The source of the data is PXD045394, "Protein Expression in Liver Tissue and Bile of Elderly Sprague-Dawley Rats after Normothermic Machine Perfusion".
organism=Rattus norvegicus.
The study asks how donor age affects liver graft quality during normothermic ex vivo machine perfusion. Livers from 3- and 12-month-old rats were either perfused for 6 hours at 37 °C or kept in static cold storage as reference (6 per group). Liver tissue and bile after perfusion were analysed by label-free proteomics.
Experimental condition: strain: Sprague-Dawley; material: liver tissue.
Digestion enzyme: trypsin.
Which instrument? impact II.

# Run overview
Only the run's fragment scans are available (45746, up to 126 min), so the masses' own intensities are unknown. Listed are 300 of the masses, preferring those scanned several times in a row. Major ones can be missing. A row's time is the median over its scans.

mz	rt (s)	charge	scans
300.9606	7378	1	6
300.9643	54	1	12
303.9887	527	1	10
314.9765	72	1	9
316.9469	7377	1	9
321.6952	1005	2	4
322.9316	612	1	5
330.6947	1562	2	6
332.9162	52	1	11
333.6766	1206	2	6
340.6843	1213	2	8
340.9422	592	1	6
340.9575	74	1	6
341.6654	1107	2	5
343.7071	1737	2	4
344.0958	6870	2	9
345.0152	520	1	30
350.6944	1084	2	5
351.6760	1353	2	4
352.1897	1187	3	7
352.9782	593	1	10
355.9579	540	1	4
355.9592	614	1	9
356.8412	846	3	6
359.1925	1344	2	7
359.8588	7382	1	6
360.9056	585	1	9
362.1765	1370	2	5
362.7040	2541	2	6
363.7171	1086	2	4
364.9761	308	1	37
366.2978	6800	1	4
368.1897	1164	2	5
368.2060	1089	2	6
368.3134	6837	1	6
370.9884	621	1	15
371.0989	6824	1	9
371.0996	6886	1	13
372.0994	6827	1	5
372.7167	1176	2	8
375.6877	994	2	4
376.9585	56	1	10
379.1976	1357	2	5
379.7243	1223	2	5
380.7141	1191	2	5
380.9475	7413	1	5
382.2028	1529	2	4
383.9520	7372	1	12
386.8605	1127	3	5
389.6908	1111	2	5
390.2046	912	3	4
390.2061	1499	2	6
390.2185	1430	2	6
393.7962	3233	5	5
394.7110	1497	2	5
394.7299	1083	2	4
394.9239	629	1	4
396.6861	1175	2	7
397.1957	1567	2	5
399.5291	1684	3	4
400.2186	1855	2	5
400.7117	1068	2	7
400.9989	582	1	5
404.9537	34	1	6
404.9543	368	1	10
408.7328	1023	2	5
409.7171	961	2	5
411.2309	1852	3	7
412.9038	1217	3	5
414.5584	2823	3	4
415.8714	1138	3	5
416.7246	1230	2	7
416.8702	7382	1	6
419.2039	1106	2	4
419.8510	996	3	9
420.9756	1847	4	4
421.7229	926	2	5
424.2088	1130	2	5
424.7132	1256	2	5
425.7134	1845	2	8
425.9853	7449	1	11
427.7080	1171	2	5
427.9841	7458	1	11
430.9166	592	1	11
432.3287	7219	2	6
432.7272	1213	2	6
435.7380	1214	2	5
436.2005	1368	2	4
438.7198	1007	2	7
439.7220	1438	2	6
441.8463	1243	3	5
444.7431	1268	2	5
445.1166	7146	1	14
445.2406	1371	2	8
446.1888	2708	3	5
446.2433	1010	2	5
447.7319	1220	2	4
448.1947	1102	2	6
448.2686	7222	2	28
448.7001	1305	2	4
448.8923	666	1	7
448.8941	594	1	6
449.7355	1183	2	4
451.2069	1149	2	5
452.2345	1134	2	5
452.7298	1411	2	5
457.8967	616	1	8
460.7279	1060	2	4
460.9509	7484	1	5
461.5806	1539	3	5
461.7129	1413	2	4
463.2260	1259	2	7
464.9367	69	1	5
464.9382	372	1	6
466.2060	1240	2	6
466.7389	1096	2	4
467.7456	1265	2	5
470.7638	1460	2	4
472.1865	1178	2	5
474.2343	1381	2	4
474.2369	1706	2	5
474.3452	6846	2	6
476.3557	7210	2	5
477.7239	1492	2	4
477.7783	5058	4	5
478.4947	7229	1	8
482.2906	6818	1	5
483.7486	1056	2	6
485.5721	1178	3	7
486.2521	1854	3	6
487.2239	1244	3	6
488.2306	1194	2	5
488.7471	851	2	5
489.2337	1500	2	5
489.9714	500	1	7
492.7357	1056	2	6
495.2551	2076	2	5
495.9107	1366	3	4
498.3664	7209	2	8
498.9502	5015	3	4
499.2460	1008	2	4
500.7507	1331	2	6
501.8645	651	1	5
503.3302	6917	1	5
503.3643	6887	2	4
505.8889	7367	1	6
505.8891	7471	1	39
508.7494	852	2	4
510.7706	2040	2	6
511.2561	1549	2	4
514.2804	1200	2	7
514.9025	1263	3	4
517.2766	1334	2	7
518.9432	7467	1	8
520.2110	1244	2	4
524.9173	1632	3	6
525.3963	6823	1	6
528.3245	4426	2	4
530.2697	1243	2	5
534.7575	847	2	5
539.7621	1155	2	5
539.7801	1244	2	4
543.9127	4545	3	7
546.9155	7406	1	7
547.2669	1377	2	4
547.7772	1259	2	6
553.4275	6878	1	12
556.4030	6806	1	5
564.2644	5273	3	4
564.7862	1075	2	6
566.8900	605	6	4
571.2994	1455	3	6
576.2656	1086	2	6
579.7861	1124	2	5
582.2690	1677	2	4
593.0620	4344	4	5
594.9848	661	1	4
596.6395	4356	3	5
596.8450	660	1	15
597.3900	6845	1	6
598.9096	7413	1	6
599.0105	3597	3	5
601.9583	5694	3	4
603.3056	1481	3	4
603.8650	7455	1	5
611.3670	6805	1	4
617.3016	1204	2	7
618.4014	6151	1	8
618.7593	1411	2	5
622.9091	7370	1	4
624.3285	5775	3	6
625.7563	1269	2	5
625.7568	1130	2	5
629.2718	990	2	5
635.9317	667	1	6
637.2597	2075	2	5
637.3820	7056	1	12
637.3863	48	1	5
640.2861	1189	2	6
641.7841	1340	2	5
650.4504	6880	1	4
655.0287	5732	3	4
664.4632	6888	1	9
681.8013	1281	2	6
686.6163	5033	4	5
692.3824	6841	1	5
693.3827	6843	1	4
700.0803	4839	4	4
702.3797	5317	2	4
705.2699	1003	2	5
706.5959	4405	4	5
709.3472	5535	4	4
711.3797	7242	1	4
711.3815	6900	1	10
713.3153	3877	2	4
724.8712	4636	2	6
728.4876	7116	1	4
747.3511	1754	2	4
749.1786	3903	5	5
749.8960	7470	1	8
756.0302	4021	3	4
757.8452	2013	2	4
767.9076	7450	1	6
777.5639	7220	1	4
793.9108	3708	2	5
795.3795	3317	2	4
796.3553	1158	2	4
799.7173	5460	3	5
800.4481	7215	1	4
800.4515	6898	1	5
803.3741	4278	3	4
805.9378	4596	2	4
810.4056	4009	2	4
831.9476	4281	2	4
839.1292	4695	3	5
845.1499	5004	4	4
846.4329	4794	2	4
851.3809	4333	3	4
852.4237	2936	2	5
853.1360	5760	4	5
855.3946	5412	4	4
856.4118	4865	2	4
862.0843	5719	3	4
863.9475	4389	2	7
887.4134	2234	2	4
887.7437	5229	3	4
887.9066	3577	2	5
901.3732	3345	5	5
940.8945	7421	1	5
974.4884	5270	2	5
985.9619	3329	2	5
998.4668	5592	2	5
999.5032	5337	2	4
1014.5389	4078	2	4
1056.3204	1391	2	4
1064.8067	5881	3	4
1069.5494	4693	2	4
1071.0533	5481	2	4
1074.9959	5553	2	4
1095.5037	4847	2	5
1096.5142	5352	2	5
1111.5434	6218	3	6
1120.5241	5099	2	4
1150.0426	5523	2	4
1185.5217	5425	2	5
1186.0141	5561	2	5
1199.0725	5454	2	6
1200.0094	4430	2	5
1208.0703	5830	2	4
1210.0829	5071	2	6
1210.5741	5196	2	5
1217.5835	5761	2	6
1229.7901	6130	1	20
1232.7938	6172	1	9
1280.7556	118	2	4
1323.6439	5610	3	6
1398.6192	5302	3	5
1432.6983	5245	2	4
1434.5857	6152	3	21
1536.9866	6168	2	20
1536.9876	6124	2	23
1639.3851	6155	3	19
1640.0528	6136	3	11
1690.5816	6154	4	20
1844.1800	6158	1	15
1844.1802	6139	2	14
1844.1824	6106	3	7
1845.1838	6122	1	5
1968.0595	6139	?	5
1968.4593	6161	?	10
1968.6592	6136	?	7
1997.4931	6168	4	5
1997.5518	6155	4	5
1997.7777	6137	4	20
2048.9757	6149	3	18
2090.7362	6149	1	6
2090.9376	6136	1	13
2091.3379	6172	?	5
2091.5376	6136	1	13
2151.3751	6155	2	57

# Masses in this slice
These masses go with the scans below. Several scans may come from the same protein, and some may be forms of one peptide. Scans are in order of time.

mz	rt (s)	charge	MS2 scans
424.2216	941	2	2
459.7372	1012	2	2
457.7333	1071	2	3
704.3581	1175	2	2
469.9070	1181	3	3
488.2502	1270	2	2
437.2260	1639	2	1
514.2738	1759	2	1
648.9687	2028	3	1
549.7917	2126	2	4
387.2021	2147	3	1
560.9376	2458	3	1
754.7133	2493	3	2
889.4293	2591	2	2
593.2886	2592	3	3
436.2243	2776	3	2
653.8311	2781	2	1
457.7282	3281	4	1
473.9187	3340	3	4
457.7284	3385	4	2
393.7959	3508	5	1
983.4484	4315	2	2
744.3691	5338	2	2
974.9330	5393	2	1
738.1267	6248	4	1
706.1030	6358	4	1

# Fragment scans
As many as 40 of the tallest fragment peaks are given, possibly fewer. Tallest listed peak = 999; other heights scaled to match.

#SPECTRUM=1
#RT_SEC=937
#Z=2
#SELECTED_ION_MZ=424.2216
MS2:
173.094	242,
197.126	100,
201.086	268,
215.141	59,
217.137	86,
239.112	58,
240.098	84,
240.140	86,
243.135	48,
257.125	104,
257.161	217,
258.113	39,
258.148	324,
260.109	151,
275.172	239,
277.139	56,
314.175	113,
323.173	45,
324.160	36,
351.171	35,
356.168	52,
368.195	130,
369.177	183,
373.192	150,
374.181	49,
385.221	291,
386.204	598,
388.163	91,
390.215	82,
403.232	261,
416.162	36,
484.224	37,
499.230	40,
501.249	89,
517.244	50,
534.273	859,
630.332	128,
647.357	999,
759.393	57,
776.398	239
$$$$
Suggested sequence: AELMQQK - secure
From: Betaine--homocysteine S-methyltransferase 1 (Bhmt, O09171)
Identified fragments: 275.172 y2; 403.232 y3; 534.273 y4; 647.357 y5; 776.398 y6; 201.086 b2; 314.175 b3; 257.161 y2-H2O; 258.148 y2-NH3; 385.221 y3-H2O; 386.204 y3-NH3; 517.244 y4-NH3; 630.332 y5-NH3; 173.094 a2; 215.141 int(EL-CO); 243.135 int(EL); 257.125 int(QQ); 260.109 int(MQ); 373.192 int(LMQ); 388.163 int(MQQ); 501.249 int(LMQQ)

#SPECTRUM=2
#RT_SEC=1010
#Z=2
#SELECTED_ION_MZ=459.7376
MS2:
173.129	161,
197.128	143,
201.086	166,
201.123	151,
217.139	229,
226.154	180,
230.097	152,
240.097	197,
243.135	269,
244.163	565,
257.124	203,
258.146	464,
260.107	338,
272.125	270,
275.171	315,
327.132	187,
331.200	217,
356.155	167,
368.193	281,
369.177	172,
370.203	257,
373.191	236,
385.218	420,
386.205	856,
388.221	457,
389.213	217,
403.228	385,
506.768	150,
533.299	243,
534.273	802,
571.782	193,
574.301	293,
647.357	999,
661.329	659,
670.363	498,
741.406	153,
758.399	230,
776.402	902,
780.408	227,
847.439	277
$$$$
Relative to scan 1, this peptide measures about 71.03 Da heavier. Shared peaks include scan 1's y2, y3, y4, y5 and y6. Moved by the same mass: scan 1's b2 to 272.125 (b3 here).
Suggested sequence: AAELMQQK - secure
From: Betaine--homocysteine S-methyltransferase 1 (Bhmt, O09171)
Identified fragments: 275.171 y2; 403.228 y3; 534.273 y4; 647.357 y5; 776.402 y6; 847.439 y7; 272.125 b3; 258.146 y2-NH3; 385.218 y3-H2O; 386.205 y3-NH3; 758.399 y6-H2O; 201.086 int(AE); 243.135 int(EL); 257.124 int(QQ); 260.107 int(MQ); 373.191 int(LMQ)

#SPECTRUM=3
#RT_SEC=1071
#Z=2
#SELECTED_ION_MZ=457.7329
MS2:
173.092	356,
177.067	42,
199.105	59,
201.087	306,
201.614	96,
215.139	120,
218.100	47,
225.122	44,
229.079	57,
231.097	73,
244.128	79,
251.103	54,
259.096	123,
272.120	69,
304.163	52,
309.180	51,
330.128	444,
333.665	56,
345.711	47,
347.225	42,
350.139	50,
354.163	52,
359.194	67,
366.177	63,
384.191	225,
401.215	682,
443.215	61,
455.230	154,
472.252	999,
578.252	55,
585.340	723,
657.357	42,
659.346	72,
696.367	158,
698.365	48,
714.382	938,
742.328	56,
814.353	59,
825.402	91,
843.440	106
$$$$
Suggested sequence: AEELAPER - secure
From: Betaine--homocysteine S-methyltransferase 1 (Bhmt, O09171) (or a close relative)
Identified fragments: 304.163 y2; 401.215 y3; 472.252 y4; 585.340 y5; 714.382 y6; 201.087 b2; 330.128 b3; 443.215 b4; 384.191 y3-NH3; 455.230 y4-NH3; 696.367 y6-H2O; 825.402 y7-H2O; 173.092 a2; 231.097 int(EE-CO); 259.096 int(EE)

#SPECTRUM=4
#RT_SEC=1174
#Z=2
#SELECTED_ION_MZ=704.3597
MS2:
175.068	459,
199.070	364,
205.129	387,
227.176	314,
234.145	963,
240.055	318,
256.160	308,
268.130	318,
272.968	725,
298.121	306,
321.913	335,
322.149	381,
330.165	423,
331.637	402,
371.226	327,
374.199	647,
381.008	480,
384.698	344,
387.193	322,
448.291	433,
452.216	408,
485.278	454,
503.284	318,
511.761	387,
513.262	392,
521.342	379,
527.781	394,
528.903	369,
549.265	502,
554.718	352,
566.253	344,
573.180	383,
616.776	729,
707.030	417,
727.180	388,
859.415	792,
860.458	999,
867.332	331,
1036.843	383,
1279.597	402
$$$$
Suggested sequence: IASGRPYNPSMSK - uncertain
From: Betaine--homocysteine S-methyltransferase 1 (Bhmt, O09171), if the peptide is right
Identified fragments: 234.145 y2; 452.216 y4; 549.265 y5; 485.278 b5; 513.262 b10-H2O++

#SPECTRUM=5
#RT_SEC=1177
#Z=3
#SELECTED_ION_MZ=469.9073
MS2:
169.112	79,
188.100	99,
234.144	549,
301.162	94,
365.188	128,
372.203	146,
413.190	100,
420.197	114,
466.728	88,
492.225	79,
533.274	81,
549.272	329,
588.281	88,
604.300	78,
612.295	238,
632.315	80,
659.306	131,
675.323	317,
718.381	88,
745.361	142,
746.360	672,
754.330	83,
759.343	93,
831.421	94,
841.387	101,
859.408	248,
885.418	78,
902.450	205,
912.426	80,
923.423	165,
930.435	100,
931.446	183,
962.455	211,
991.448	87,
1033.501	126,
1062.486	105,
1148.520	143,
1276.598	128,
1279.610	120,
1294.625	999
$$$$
Suggested sequence: IASGRPYNPSMSK - secure
From: Betaine--homocysteine S-methyltransferase 1 (Bhmt, O09171)
Identified fragments: 234.144 y2; 365.188 y3; 549.272 y5; 923.423 y8; 612.295 y11++; 1294.625 y12; 1062.486 y9-NH3; 1276.598 y12-H2O; 301.162 int(SGR)

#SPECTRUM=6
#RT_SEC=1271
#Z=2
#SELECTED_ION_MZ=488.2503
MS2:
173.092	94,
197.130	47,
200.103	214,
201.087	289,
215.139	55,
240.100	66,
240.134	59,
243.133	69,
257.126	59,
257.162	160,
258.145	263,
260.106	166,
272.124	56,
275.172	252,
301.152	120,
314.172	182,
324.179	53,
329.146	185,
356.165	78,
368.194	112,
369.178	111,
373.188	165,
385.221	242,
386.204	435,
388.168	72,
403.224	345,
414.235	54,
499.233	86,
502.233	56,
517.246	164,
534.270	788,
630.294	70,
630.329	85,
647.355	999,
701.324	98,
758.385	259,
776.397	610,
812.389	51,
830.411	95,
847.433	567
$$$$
Compared with scan 2, the neutral mass is about 57.03 Da heavier. The peaks in common include that scan's y2, y3, y4, y5, y6 and y7. Shifted by that mass: that scan's b3 to 329.146 (b4 here).
Suggested sequence: GAAELMQQK - secure
From: Betaine--homocysteine S-methyltransferase 1 (Bhmt, O09171)
Identified fragments: 275.172 y2; 403.224 y3; 534.270 y4; 647.355 y5; 324.179 y5++; 776.397 y6; 847.433 y7; 200.103 b3; 329.146 b4; 701.324 b7; 257.162 y2-H2O; 258.145 y2-NH3; 385.221 y3-H2O; 386.204 y3-NH3; 517.246 y4-NH3; 630.329 y5-NH3; 758.385 y6-H2O; 830.411 y7-NH3; 301.152 a4; 173.092 int(AE-CO); 201.087 int(AE); 215.139 int(EL-CO); 243.133 int(EL); 257.126 int(QQ); 260.106 int(MQ); 272.124 int(AAE); 314.172 int(AEL); 373.188 int(LMQ); 502.233 int(ELMQ)

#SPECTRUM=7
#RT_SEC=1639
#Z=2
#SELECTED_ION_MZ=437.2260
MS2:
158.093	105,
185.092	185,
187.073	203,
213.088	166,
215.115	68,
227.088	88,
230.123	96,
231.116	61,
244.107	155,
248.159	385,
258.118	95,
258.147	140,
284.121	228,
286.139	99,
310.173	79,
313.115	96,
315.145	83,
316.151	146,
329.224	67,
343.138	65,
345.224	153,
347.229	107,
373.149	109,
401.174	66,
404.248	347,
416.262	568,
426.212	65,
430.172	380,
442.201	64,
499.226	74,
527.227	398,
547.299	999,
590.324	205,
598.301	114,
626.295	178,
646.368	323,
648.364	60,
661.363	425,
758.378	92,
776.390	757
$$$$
Suggested sequence: PDAWGVTK - secure
From: Betaine--homocysteine S-methyltransferase 1 (Bhmt, O09171)
Identified fragments: 248.159 y2; 347.229 y3; 404.248 y4; 590.324 y5; 661.363 y6; 776.390 y7; 213.088 b2; 284.121 b3; 527.227 b5; 626.295 b6; 329.224 y3-H2O; 758.378 y7-H2O; 185.092 a2; 499.226 a5; 244.107 int(WG); 315.145 int(AWG); 373.149 int(DAW); 430.172 int(DAWG)

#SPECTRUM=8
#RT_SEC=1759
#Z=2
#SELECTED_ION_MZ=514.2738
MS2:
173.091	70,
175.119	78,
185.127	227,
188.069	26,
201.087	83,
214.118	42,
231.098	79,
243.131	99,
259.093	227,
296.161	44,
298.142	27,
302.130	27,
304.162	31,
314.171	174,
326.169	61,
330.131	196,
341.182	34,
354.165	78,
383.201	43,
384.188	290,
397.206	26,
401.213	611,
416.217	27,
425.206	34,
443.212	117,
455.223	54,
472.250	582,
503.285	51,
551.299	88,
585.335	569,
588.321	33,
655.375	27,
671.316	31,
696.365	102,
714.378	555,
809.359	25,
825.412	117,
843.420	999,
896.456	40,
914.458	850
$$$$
Relative to scan 3, this peptide measures about 113.08 Da heavier. Shared peaks include that scan's y2, y3, y4, y5 and y6. Moved by the same mass: scan 3's b2 to 314.171 (b3 here), b3 to 443.212 (b4 here).
Suggested sequence: IAEELAPER - secure
From: Betaine--homocysteine S-methyltransferase 1 (Bhmt, O09171) (or a close relative)
Identified fragments: 175.119 y1; 304.162 y2; 401.213 y3; 472.250 y4; 585.335 y5; 714.378 y6; 843.420 y7; 914.458 y8; 185.127 b2; 314.171 b3; 443.212 b4; 383.201 y3-H2O; 384.188 y3-NH3; 455.223 y4-NH3; 696.365 y6-H2O; 825.412 y7-H2O; 296.161 b3-H2O; 425.206 b4-H2O; 173.091 int(AE-CO); 201.087 int(AE); 231.098 int(EE-CO); 259.093 int(EE); 330.131 int(AEE)

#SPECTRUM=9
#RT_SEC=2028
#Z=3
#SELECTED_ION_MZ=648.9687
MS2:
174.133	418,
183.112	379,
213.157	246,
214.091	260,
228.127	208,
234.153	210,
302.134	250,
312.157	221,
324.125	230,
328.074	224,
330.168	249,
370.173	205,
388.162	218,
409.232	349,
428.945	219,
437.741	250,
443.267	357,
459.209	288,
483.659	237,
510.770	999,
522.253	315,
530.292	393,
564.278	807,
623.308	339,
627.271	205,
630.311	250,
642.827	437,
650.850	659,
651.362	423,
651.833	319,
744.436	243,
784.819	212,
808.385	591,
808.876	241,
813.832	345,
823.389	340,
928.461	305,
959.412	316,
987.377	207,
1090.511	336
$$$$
Suggested sequence: VTEEVQDTDHQVWSGSK - probable
From: Protein OS-9 (Os9, Q5RKH6)
Identified fragments: 564.278 y5; 928.461 y8; 522.253 y9++; 808.385 y14++; 330.168 b3; 459.209 b4; 183.112 b2-H2O; 312.157 b3-H2O

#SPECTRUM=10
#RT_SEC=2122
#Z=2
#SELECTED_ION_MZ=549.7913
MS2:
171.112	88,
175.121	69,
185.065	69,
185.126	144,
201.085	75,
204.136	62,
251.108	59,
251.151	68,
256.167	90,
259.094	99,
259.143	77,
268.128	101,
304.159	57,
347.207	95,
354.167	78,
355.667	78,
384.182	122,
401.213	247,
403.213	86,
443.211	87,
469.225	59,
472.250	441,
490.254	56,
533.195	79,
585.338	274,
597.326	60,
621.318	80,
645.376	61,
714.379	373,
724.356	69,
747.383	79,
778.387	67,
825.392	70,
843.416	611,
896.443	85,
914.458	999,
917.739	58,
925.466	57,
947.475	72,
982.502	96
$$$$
Relative to scan 8, this peptide measures about 71.03 Da heavier. Recurring here: scan 8's y1, y2, y3, y4, y5, y6, y7 and y8. Shifted by that mass: scan 8's b2 to 256.167 (b3 here).
Suggested sequence: AIAEELAPER - secure
From: Betaine--homocysteine S-methyltransferase 1 (Bhmt, O09171) (or a close relative)
Identified fragments: 175.121 y1; 304.159 y2; 401.213 y3; 472.250 y4; 585.338 y5; 714.379 y6; 843.416 y7; 914.458 y8; 185.126 b2; 256.167 b3; 384.182 y3-NH3; 896.443 y8-H2O; 201.085 int(AE); 259.094 int(EE); 443.211 int(IAEE)

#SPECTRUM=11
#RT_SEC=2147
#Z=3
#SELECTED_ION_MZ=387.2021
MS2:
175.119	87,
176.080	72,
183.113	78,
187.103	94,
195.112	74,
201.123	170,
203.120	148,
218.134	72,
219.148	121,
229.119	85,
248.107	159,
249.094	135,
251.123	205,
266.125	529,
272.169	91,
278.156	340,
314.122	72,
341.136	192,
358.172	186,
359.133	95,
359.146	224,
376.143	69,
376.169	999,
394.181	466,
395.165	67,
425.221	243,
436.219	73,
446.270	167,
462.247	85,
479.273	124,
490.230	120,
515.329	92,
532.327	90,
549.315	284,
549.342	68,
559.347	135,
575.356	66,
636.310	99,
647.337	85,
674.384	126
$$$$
Suggested sequence: HQQLEVFMK - probable
From: Betaine--homocysteine S-methyltransferase 1 (Bhmt, O09171)
Identified fragments: 278.156 y2; 425.221 y3; 266.125 b2; 394.181 b3; 636.310 b5; 376.169 b3-H2O; 201.123 int(EV-CO); 229.119 int(EV)

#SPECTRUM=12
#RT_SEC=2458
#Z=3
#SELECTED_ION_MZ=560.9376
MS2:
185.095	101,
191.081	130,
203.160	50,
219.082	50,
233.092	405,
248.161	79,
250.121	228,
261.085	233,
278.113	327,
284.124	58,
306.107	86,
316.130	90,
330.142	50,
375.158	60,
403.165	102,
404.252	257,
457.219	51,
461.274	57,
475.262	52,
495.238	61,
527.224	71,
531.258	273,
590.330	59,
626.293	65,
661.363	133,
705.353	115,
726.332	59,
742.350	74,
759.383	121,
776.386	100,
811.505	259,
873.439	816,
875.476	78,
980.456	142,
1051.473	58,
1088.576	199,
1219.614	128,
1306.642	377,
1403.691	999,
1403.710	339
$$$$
Compared with scan 7, the neutral mass is about 807.35 Da heavier. The peaks in common include scan 7's y2, y4, y5, y6 and y7.
Suggested sequence: YNPSMSKPDAWGVTK - secure
From: Betaine--homocysteine S-methyltransferase 1 (Bhmt, O09171)
Identified fragments: 248.161 y2; 404.252 y4; 590.330 y5; 661.363 y6; 776.386 y7; 873.439 y8; 1088.576 y10; 1219.614 y11; 1306.642 y12; 1403.691 y13; 759.383 y14++; 278.113 b2; 261.085 b2-NH3; 250.121 a2; 219.082 int(SM); 284.124 int(PDA); 316.130 int(PSM); 403.165 int(PSMS); 527.224 int(PDAWG); 531.258 int(PSMSK); 626.293 int(PDAWGV)

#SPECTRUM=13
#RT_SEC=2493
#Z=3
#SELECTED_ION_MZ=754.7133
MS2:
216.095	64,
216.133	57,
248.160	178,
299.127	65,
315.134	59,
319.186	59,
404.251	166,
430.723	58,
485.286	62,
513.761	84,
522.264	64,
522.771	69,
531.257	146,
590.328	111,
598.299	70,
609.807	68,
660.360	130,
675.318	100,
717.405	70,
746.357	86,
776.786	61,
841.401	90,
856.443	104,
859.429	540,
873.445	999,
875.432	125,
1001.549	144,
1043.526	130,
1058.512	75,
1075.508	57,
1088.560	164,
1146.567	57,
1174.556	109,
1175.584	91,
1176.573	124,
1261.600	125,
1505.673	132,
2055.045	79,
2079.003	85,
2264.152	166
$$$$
Against scan 12, the neutral mass is about 581.33 Da heavier. Shared peaks include that scan's y2, y4, y5, y8 and y10. Moved by the same mass: that scan's b2 to 859.429 (b8 here).
Suggested sequence: IASGRPYNPSMSKPDAWGVTK - secure
From: Betaine--homocysteine S-methyltransferase 1 (Bhmt, O09171)
Identified fragments: 248.160 y2; 404.251 y4; 590.328 y5; 873.445 y8; 1001.549 y9; 1088.560 y10; 485.286 b5; 859.429 b8; 1043.526 b10; 522.264 b10++; 1174.556 b11; 1261.600 b12; 1058.512 b20++; 513.761 b10-NH3++; 1146.567 a11; 216.095 int(ASG); 216.133 int(SK); 531.257 int(PSMSK)

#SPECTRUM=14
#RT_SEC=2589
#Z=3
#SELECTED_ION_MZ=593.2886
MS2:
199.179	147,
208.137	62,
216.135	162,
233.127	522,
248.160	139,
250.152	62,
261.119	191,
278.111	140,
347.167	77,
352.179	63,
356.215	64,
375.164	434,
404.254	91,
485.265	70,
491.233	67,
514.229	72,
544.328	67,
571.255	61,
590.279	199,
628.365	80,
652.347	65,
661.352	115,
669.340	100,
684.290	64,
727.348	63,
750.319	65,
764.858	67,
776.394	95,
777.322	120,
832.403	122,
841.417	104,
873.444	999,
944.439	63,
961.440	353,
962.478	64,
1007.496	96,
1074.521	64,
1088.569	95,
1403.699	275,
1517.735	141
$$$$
Against scan 12, this peptide measures about 97.05 Da heavier. Shared peaks include scan 12's y2, y4, y7, y8, y10 and y13. Moved by the same mass: that scan's b2 to 375.164 (b3 here).
Suggested sequence: PYNPSMSKPDAWGVTK - secure
From: Betaine--homocysteine S-methyltransferase 1 (Bhmt, O09171)
Identified fragments: 248.160 y2; 404.254 y4; 776.394 y7; 873.444 y8; 1088.569 y10; 1403.699 y13; 1517.735 y14; 261.119 b2; 375.164 b3; 777.322 b7; 832.403 y15-NH3++; 233.127 a2; 347.167 a3; 216.135 int(SK); 278.111 int(YN)

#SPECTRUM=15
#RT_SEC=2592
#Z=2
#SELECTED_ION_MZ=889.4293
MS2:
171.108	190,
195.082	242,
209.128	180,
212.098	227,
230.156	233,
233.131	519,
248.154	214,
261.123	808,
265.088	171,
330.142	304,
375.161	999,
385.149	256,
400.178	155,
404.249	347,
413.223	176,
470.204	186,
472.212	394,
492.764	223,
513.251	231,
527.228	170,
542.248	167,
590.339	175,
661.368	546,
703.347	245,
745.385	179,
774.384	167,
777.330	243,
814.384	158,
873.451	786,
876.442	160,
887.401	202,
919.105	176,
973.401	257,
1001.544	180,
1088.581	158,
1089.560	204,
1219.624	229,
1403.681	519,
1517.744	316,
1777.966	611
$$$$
The same neutral mass as scan 14, at another charge and at about the same time. Shared peaks include scan 14's b2, b3, b7, y4, y8, y10, y13 and y14.
Suggested sequence: PYNPSMSKPDAWGVTK - secure
From: Betaine--homocysteine S-methyltransferase 1 (Bhmt, O09171)
Identified fragments: 404.249 y4; 590.339 y5; 661.368 y6; 873.451 y8; 1001.544 y9; 1088.581 y10; 1219.624 y11; 1403.681 y13; 1517.744 y14; 261.123 b2; 375.161 b3; 472.212 b4; 777.330 b7; 492.764 y9-NH3++; 887.401 b8-H2O; 233.131 a2; 470.204 int(PDAW); 527.228 int(PDAWG)

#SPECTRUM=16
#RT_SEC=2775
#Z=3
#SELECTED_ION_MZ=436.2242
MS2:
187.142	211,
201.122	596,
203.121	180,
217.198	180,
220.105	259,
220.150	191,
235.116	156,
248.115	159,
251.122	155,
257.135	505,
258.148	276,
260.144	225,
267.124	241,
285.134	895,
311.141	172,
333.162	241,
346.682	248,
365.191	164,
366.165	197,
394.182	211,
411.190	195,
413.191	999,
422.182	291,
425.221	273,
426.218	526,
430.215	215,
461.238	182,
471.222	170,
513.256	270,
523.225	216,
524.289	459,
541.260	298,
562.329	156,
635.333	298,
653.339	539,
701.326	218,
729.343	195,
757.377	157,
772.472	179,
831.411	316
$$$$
Against scan 11, this peptide measures about 147.07 Da heavier. The peaks in common include that scan's y3. Shifted by that mass: scan 11's b2 to 413.191 (b3 here), b3 to 541.260 (b4 here).
Suggested sequence: FHQQLEVFMK - secure
From: Betaine--homocysteine S-methyltransferase 1 (Bhmt, O09171)
Identified fragments: 425.221 y3; 524.289 y4; 653.339 y5; 285.134 b2; 413.191 b3; 541.260 b4; 260.144 y2-H2O; 267.124 b2-H2O; 257.135 a2; 513.256 a4; 430.215 precursor-H2O+++; 394.182 int(HQQ)

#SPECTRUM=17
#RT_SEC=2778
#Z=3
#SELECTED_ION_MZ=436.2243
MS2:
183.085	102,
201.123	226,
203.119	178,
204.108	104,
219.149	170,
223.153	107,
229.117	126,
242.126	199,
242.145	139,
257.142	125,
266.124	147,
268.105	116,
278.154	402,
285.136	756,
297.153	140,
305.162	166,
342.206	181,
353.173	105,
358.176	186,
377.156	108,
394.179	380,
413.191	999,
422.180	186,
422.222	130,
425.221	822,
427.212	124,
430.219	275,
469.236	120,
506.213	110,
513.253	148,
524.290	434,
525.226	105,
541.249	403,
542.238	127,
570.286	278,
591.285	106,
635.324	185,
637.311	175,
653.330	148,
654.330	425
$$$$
The same precursor as scan 16 and at about the same time. Shared peaks include that scan's b2, b3, b4, y3, y4 and y5.
Suggested sequence: FHQQLEVFMK - secure
From: Betaine--homocysteine S-methyltransferase 1 (Bhmt, O09171)
Identified fragments: 278.154 y2; 425.221 y3; 524.290 y4; 653.330 y5; 285.136 b2; 413.191 b3; 541.249 b4; 654.330 b5; 635.324 y5-H2O; 637.311 b5-NH3; 257.142 a2; 513.253 a4; 430.219 precursor-H2O+++; 201.123 int(EV-CO); 229.117 int(EV); 266.124 int(HQ)

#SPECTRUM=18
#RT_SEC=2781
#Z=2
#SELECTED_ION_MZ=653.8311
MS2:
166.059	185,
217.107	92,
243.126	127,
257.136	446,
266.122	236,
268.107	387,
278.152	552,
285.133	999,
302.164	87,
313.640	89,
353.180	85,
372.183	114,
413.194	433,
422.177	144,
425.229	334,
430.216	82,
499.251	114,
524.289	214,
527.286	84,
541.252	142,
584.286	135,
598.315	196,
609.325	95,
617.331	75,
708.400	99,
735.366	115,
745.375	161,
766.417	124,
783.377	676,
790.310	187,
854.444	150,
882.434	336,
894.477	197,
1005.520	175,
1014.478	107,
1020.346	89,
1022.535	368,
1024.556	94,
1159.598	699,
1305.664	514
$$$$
The same neutral mass as scan 16, in a different charge state and at about the same time. Shared peaks include scan 16's b2, b3, b4, y3 and y4.
Suggested sequence: FHQQLEVFMK - secure
From: Betaine--homocysteine S-methyltransferase 1 (Bhmt, O09171)
Identified fragments: 278.152 y2; 425.229 y3; 524.289 y4; 766.417 y6; 894.477 y7; 1022.535 y8; 1159.598 y9; 285.133 b2; 413.194 b3; 541.252 b4; 783.377 b6; 882.434 b7; 1005.520 y8-NH3; 257.136 a2; 499.251 int(QQLE)

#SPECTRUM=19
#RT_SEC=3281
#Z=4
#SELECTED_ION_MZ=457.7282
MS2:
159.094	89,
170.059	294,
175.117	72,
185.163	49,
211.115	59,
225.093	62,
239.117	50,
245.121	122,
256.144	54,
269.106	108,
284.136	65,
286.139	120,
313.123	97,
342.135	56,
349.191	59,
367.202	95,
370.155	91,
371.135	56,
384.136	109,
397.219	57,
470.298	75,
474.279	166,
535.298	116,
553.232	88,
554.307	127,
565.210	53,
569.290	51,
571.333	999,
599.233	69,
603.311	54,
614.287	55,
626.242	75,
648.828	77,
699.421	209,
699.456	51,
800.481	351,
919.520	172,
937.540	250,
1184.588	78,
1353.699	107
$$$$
Suggested sequence: GSWGSGLDMHTKPWIR - probable
From: Betaine--homocysteine S-methyltransferase 1 (Bhmt, O09171)
Identified fragments: 175.117 y1; 474.279 y3; 571.333 y4; 699.421 y5; 800.481 y6; 937.540 y7; 1353.699 y11; 554.307 y4-NH3; 919.520 y7-H2O; 313.123 b3-H2O; 370.155 b4-H2O; 256.144 int(PW-CO); 269.106 int(MH); 284.136 int(PW); 286.139 int(GLD); 397.219 int(PWI); 159.094 immonium W

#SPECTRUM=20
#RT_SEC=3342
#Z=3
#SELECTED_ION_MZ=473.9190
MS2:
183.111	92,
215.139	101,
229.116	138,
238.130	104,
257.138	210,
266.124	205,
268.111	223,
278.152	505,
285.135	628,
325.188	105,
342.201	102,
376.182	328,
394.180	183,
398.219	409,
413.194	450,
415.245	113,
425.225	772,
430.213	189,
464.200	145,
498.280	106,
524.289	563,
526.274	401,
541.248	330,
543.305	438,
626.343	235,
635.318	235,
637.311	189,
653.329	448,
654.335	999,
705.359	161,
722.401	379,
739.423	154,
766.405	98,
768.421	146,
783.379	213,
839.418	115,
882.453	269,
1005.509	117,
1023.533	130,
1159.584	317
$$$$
Compared with scan 17, the neutral mass is about 113.08 Da heavier. Shared peaks include scan 17's y2, y3, y4 and y5. Shifted by that mass: that scan's b2 to 398.219 (b3 here), b3 to 526.274 (b4 here), b4 to 654.335 (b5 here).
Suggested sequence: IFHQQLEVFMK - secure
From: Betaine--homocysteine S-methyltransferase 1 (Bhmt, O09171)
Identified fragments: 278.152 y2; 425.225 y3; 524.289 y4; 653.329 y5; 766.405 y6; 1159.584 y9; 398.219 b3; 526.274 b4; 654.335 b5; 635.318 y5-H2O; 1005.509 y8-NH3; 637.311 b5-NH3; 498.280 a4; 229.116 int(EV); 238.130 int(HQ-CO); 257.138 int(FH-CO); 266.124 int(HQ); 285.135 int(FH); 342.201 int(LEV); 376.182 int(EVF); 394.180 int(HQQ); 413.194 int(FHQ); 541.248 int(FHQQ)

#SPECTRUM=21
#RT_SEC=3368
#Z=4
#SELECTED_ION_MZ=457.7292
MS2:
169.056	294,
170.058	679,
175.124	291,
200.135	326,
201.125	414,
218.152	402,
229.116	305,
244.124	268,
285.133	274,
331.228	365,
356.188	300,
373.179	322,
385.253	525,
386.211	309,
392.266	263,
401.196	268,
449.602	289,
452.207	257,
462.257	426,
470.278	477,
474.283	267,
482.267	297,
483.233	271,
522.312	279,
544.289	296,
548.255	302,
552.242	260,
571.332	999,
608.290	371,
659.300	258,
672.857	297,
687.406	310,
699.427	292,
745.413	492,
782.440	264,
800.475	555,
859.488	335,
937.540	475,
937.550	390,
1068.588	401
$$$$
Same precursor as scan 19. Shared peaks include that scan's y3, y4, y5, y6 and y7.
Suggested sequence: GSWGSGLDMHTKPWIR - probable
From: Betaine--homocysteine S-methyltransferase 1 (Bhmt, O09171)
Identified fragments: 474.283 y3; 571.332 y4; 699.427 y5; 800.475 y6; 937.540 y7; 1068.588 y8; 452.207 b13+++

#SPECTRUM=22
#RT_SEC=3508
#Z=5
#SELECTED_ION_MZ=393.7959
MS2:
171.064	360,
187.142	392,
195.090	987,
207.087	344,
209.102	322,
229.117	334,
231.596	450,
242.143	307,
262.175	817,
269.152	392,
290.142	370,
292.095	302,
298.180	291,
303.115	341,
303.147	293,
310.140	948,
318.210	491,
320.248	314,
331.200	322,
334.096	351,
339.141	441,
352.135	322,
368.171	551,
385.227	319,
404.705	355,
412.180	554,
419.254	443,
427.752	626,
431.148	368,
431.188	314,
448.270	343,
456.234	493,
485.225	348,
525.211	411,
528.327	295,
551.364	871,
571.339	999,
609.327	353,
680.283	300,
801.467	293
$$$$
Suggested sequence: HGSWGSGLDMHTKPWIR - uncertain
From: Betaine--homocysteine S-methyltransferase 1 (Bhmt, O09171), if the peptide is right
Identified fragments: 571.339 y4; 195.090 b2; 525.211 b5

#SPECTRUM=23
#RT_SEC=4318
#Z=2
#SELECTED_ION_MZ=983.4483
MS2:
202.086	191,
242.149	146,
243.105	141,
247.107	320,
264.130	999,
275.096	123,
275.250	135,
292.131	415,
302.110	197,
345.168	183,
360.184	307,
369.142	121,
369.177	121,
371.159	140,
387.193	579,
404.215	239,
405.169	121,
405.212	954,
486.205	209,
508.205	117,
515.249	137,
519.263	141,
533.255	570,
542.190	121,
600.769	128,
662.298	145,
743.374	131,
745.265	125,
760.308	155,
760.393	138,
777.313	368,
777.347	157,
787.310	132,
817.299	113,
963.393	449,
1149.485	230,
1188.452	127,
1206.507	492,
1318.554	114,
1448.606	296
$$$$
Suggested sequence: QYLLNQGWWDEEQEK - secure
From: 2-oxoisovalerate dehydrogenase subunit alpha, mitochondrial (Bckdha, P11960)
Identified fragments: 404.215 y3; 533.255 y4; 662.298 y5; 777.313 y6; 963.393 y7; 1149.485 y8; 1206.507 y9; 1448.606 y11; 292.131 b2; 405.212 b3; 760.393 b6; 387.193 y3-NH3; 515.249 y4-H2O; 760.308 y6-NH3; 743.374 b6-NH3; 264.130 a2; 486.205 int(NQGW)

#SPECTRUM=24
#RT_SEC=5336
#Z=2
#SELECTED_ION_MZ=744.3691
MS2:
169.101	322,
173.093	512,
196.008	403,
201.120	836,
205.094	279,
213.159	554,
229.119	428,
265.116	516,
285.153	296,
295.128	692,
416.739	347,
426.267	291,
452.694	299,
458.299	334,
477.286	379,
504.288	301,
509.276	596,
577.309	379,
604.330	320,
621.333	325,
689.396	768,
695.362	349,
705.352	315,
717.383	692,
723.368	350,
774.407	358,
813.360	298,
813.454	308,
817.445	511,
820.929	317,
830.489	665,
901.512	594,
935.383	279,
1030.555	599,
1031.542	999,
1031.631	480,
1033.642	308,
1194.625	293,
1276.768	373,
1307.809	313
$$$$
Suggested sequence: KNVDFLIAEYFE - probable
From: Betaine--homocysteine S-methyltransferase 1 (Bhmt, O09171) (or a close relative)
Identified fragments: 295.128 y2; 901.512 b8; 1030.555 b9; 813.454 b7-NH3

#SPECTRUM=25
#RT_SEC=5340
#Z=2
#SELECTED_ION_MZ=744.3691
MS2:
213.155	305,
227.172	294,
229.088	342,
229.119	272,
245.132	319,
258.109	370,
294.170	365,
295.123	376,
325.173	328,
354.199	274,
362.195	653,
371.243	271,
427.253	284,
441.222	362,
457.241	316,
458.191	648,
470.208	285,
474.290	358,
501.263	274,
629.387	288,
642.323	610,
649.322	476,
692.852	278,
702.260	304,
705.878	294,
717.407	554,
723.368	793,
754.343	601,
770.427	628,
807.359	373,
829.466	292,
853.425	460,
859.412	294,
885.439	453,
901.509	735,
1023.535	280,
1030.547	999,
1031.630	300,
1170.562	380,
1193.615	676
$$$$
Same precursor as scan 24 and at about the same time. Shared peaks include scan 24's b8, b9 and y2.
Suggested sequence: KNVDFLIAEYFE - favoured
From: Betaine--homocysteine S-methyltransferase 1 (Bhmt, O09171) (or a close relative), if the peptide is right
Identified fragments: 295.123 y2; 458.191 y3; 457.241 b4; 717.407 b6; 901.509 b8; 1030.547 b9; 1193.615 b10; 427.253 int(LIAE)

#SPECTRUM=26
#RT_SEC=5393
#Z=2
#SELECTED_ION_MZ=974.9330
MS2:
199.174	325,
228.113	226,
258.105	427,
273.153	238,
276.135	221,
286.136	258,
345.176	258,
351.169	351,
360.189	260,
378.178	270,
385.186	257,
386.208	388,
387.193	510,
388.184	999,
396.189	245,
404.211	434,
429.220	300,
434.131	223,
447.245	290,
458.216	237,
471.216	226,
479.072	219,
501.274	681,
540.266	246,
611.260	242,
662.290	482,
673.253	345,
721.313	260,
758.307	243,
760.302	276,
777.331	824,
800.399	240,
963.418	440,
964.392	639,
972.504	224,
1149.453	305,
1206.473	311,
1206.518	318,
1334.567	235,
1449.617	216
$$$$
Against scan 23, the neutral mass is about 17.03 Da lighter. Shared peaks include that scan's y3, y5, y6 and y9. Moved by the same mass: scan 23's b3 to 388.184.
Suggested sequence: [Gln->pyro-Glu]-QYLLNQGWWDEEQEK - secure
From: 2-oxoisovalerate dehydrogenase subunit alpha, mitochondrial (Bckdha, P11960)
Identified fragments: 404.211 y3; 662.290 y5; 777.331 y6; 963.418 y7; 1206.518 y9; 1334.567 y10; 388.184 b3; 501.274 b4; 800.399 b7; 386.208 y3-H2O; 387.193 y3-NH3; 760.302 y6-NH3; 360.189 a3

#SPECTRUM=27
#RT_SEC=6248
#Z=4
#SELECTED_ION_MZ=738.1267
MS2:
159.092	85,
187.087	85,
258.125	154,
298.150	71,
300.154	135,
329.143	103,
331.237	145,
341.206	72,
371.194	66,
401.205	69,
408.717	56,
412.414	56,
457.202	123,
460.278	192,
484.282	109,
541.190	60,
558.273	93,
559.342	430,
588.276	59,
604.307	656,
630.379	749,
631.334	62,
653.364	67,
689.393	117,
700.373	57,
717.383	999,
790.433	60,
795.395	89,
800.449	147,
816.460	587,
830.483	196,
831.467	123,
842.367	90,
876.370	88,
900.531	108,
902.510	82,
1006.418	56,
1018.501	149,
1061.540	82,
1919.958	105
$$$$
Suggested sequence: KNVDFLIAEYFEHVEEAVWAVEALK - probable
From: Betaine--homocysteine S-methyltransferase 1 (Bhmt, O09171)
Identified fragments: 331.237 y3; 460.278 y4; 559.342 y5; 630.379 y6; 816.460 y7; 1919.958 y16; 604.307 b5; 717.383 b6; 830.483 b7; 700.373 b6-NH3; 795.395 b13-NH3++; 689.393 a6; 258.125 int(WA); 300.154 int(EAV); 329.143 int(NVD); 371.194 int(AVEA); 159.092 immonium W

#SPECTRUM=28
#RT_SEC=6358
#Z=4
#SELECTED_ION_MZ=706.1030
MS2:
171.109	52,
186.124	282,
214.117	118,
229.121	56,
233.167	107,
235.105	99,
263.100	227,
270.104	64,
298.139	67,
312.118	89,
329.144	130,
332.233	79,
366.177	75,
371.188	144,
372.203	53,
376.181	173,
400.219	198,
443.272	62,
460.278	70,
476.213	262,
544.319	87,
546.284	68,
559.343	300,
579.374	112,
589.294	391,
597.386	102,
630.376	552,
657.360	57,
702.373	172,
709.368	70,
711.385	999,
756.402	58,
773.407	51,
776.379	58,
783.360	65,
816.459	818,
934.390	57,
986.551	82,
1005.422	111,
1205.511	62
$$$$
Compared with scan 27, this peptide measures about 128.09 Da lighter. Shared peaks include that scan's y4, y5, y6 and y7. Shifted by that mass: scan 27's b5 to 476.213 (b4 here), b6 to 589.294 (b5 here), b7 to 702.373 (b6 here).
Suggested sequence: NVDFLIAEYFEHVEEAVWAVEALK - probable
From: Betaine--homocysteine S-methyltransferase 1 (Bhmt, O09171)
Identified fragments: 460.278 y4; 559.343 y5; 630.376 y6; 816.459 y7; 986.551 y9; 214.117 b2; 329.144 b3; 476.213 b4; 589.294 b5; 702.373 b6; 773.407 b7; 400.219 y7-NH3++; 312.118 b3-NH3; 756.402 b7-NH3; 186.124 a2; 235.105 int(DF-CO); 263.100 int(DF); 366.177 int(EHV); 371.188 int(AVEA); 376.181 int(DFL)

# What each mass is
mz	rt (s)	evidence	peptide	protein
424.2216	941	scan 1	AELMQQK	Bhmt
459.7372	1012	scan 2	AAELMQQK	Bhmt
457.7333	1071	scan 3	AEELAPER	Bhmt (or a close relative)
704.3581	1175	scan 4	IASGRPYNPSMSK (only a guess)	Bhmt, if the peptide is right
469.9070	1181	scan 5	IASGRPYNPSMSK	Bhmt
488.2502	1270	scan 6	GAAELMQQK	Bhmt
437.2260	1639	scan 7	PDAWGVTK	Bhmt
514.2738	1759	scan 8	IAEELAPER	Bhmt (or a close relative)
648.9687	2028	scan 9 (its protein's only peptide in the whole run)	VTEEVQDTDHQVWSGSK	Os9 (rests on one peptide)
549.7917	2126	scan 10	AIAEELAPER	Bhmt (or a close relative)
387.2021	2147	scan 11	HQQLEVFMK	Bhmt
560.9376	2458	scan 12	YNPSMSKPDAWGVTK	Bhmt
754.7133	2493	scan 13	IASGRPYNPSMSKPDAWGVTK	Bhmt
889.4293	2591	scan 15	PYNPSMSKPDAWGVTK	Bhmt
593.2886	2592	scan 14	PYNPSMSKPDAWGVTK	Bhmt
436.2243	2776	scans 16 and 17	FHQQLEVFMK	Bhmt
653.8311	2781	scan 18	FHQQLEVFMK	Bhmt
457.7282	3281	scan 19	GSWGSGLDMHTKPWIR	Bhmt
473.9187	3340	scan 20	IFHQQLEVFMK	Bhmt
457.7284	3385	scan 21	GSWGSGLDMHTKPWIR	Bhmt
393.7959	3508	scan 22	HGSWGSGLDMHTKPWIR (uncertain)	Bhmt, if the peptide is right
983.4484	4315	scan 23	QYLLNQGWWDEEQEK	Bckdha
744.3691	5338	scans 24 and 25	KNVDFLIAEYFE	Bhmt (or a close relative)
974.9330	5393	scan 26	[Gln->pyro-Glu]-QYLLNQGWWDEEQEK	Bckdha
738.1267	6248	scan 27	KNVDFLIAEYFEHVEEAVWAVEALK	Bhmt
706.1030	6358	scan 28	NVDFLIAEYFEHVEEAVWAVEALK	Bhmt

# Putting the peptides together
- Scans 1, 2, 3, 5, 6, 7, 8, 10, 11, 12, 13, 14, 15, 16, 17, 18, 19, 20, 21, 24, 27 and 28: 18 peptides of Betaine--homocysteine S-methyltransferase 1 (Bhmt, O09171). These scans cover residues 140-175, 309-318, 329-344 and 357-386 of its 407 residues. 4 of the peptides could also come from a close relative. Scans 4, 22 and 25 may belong here too.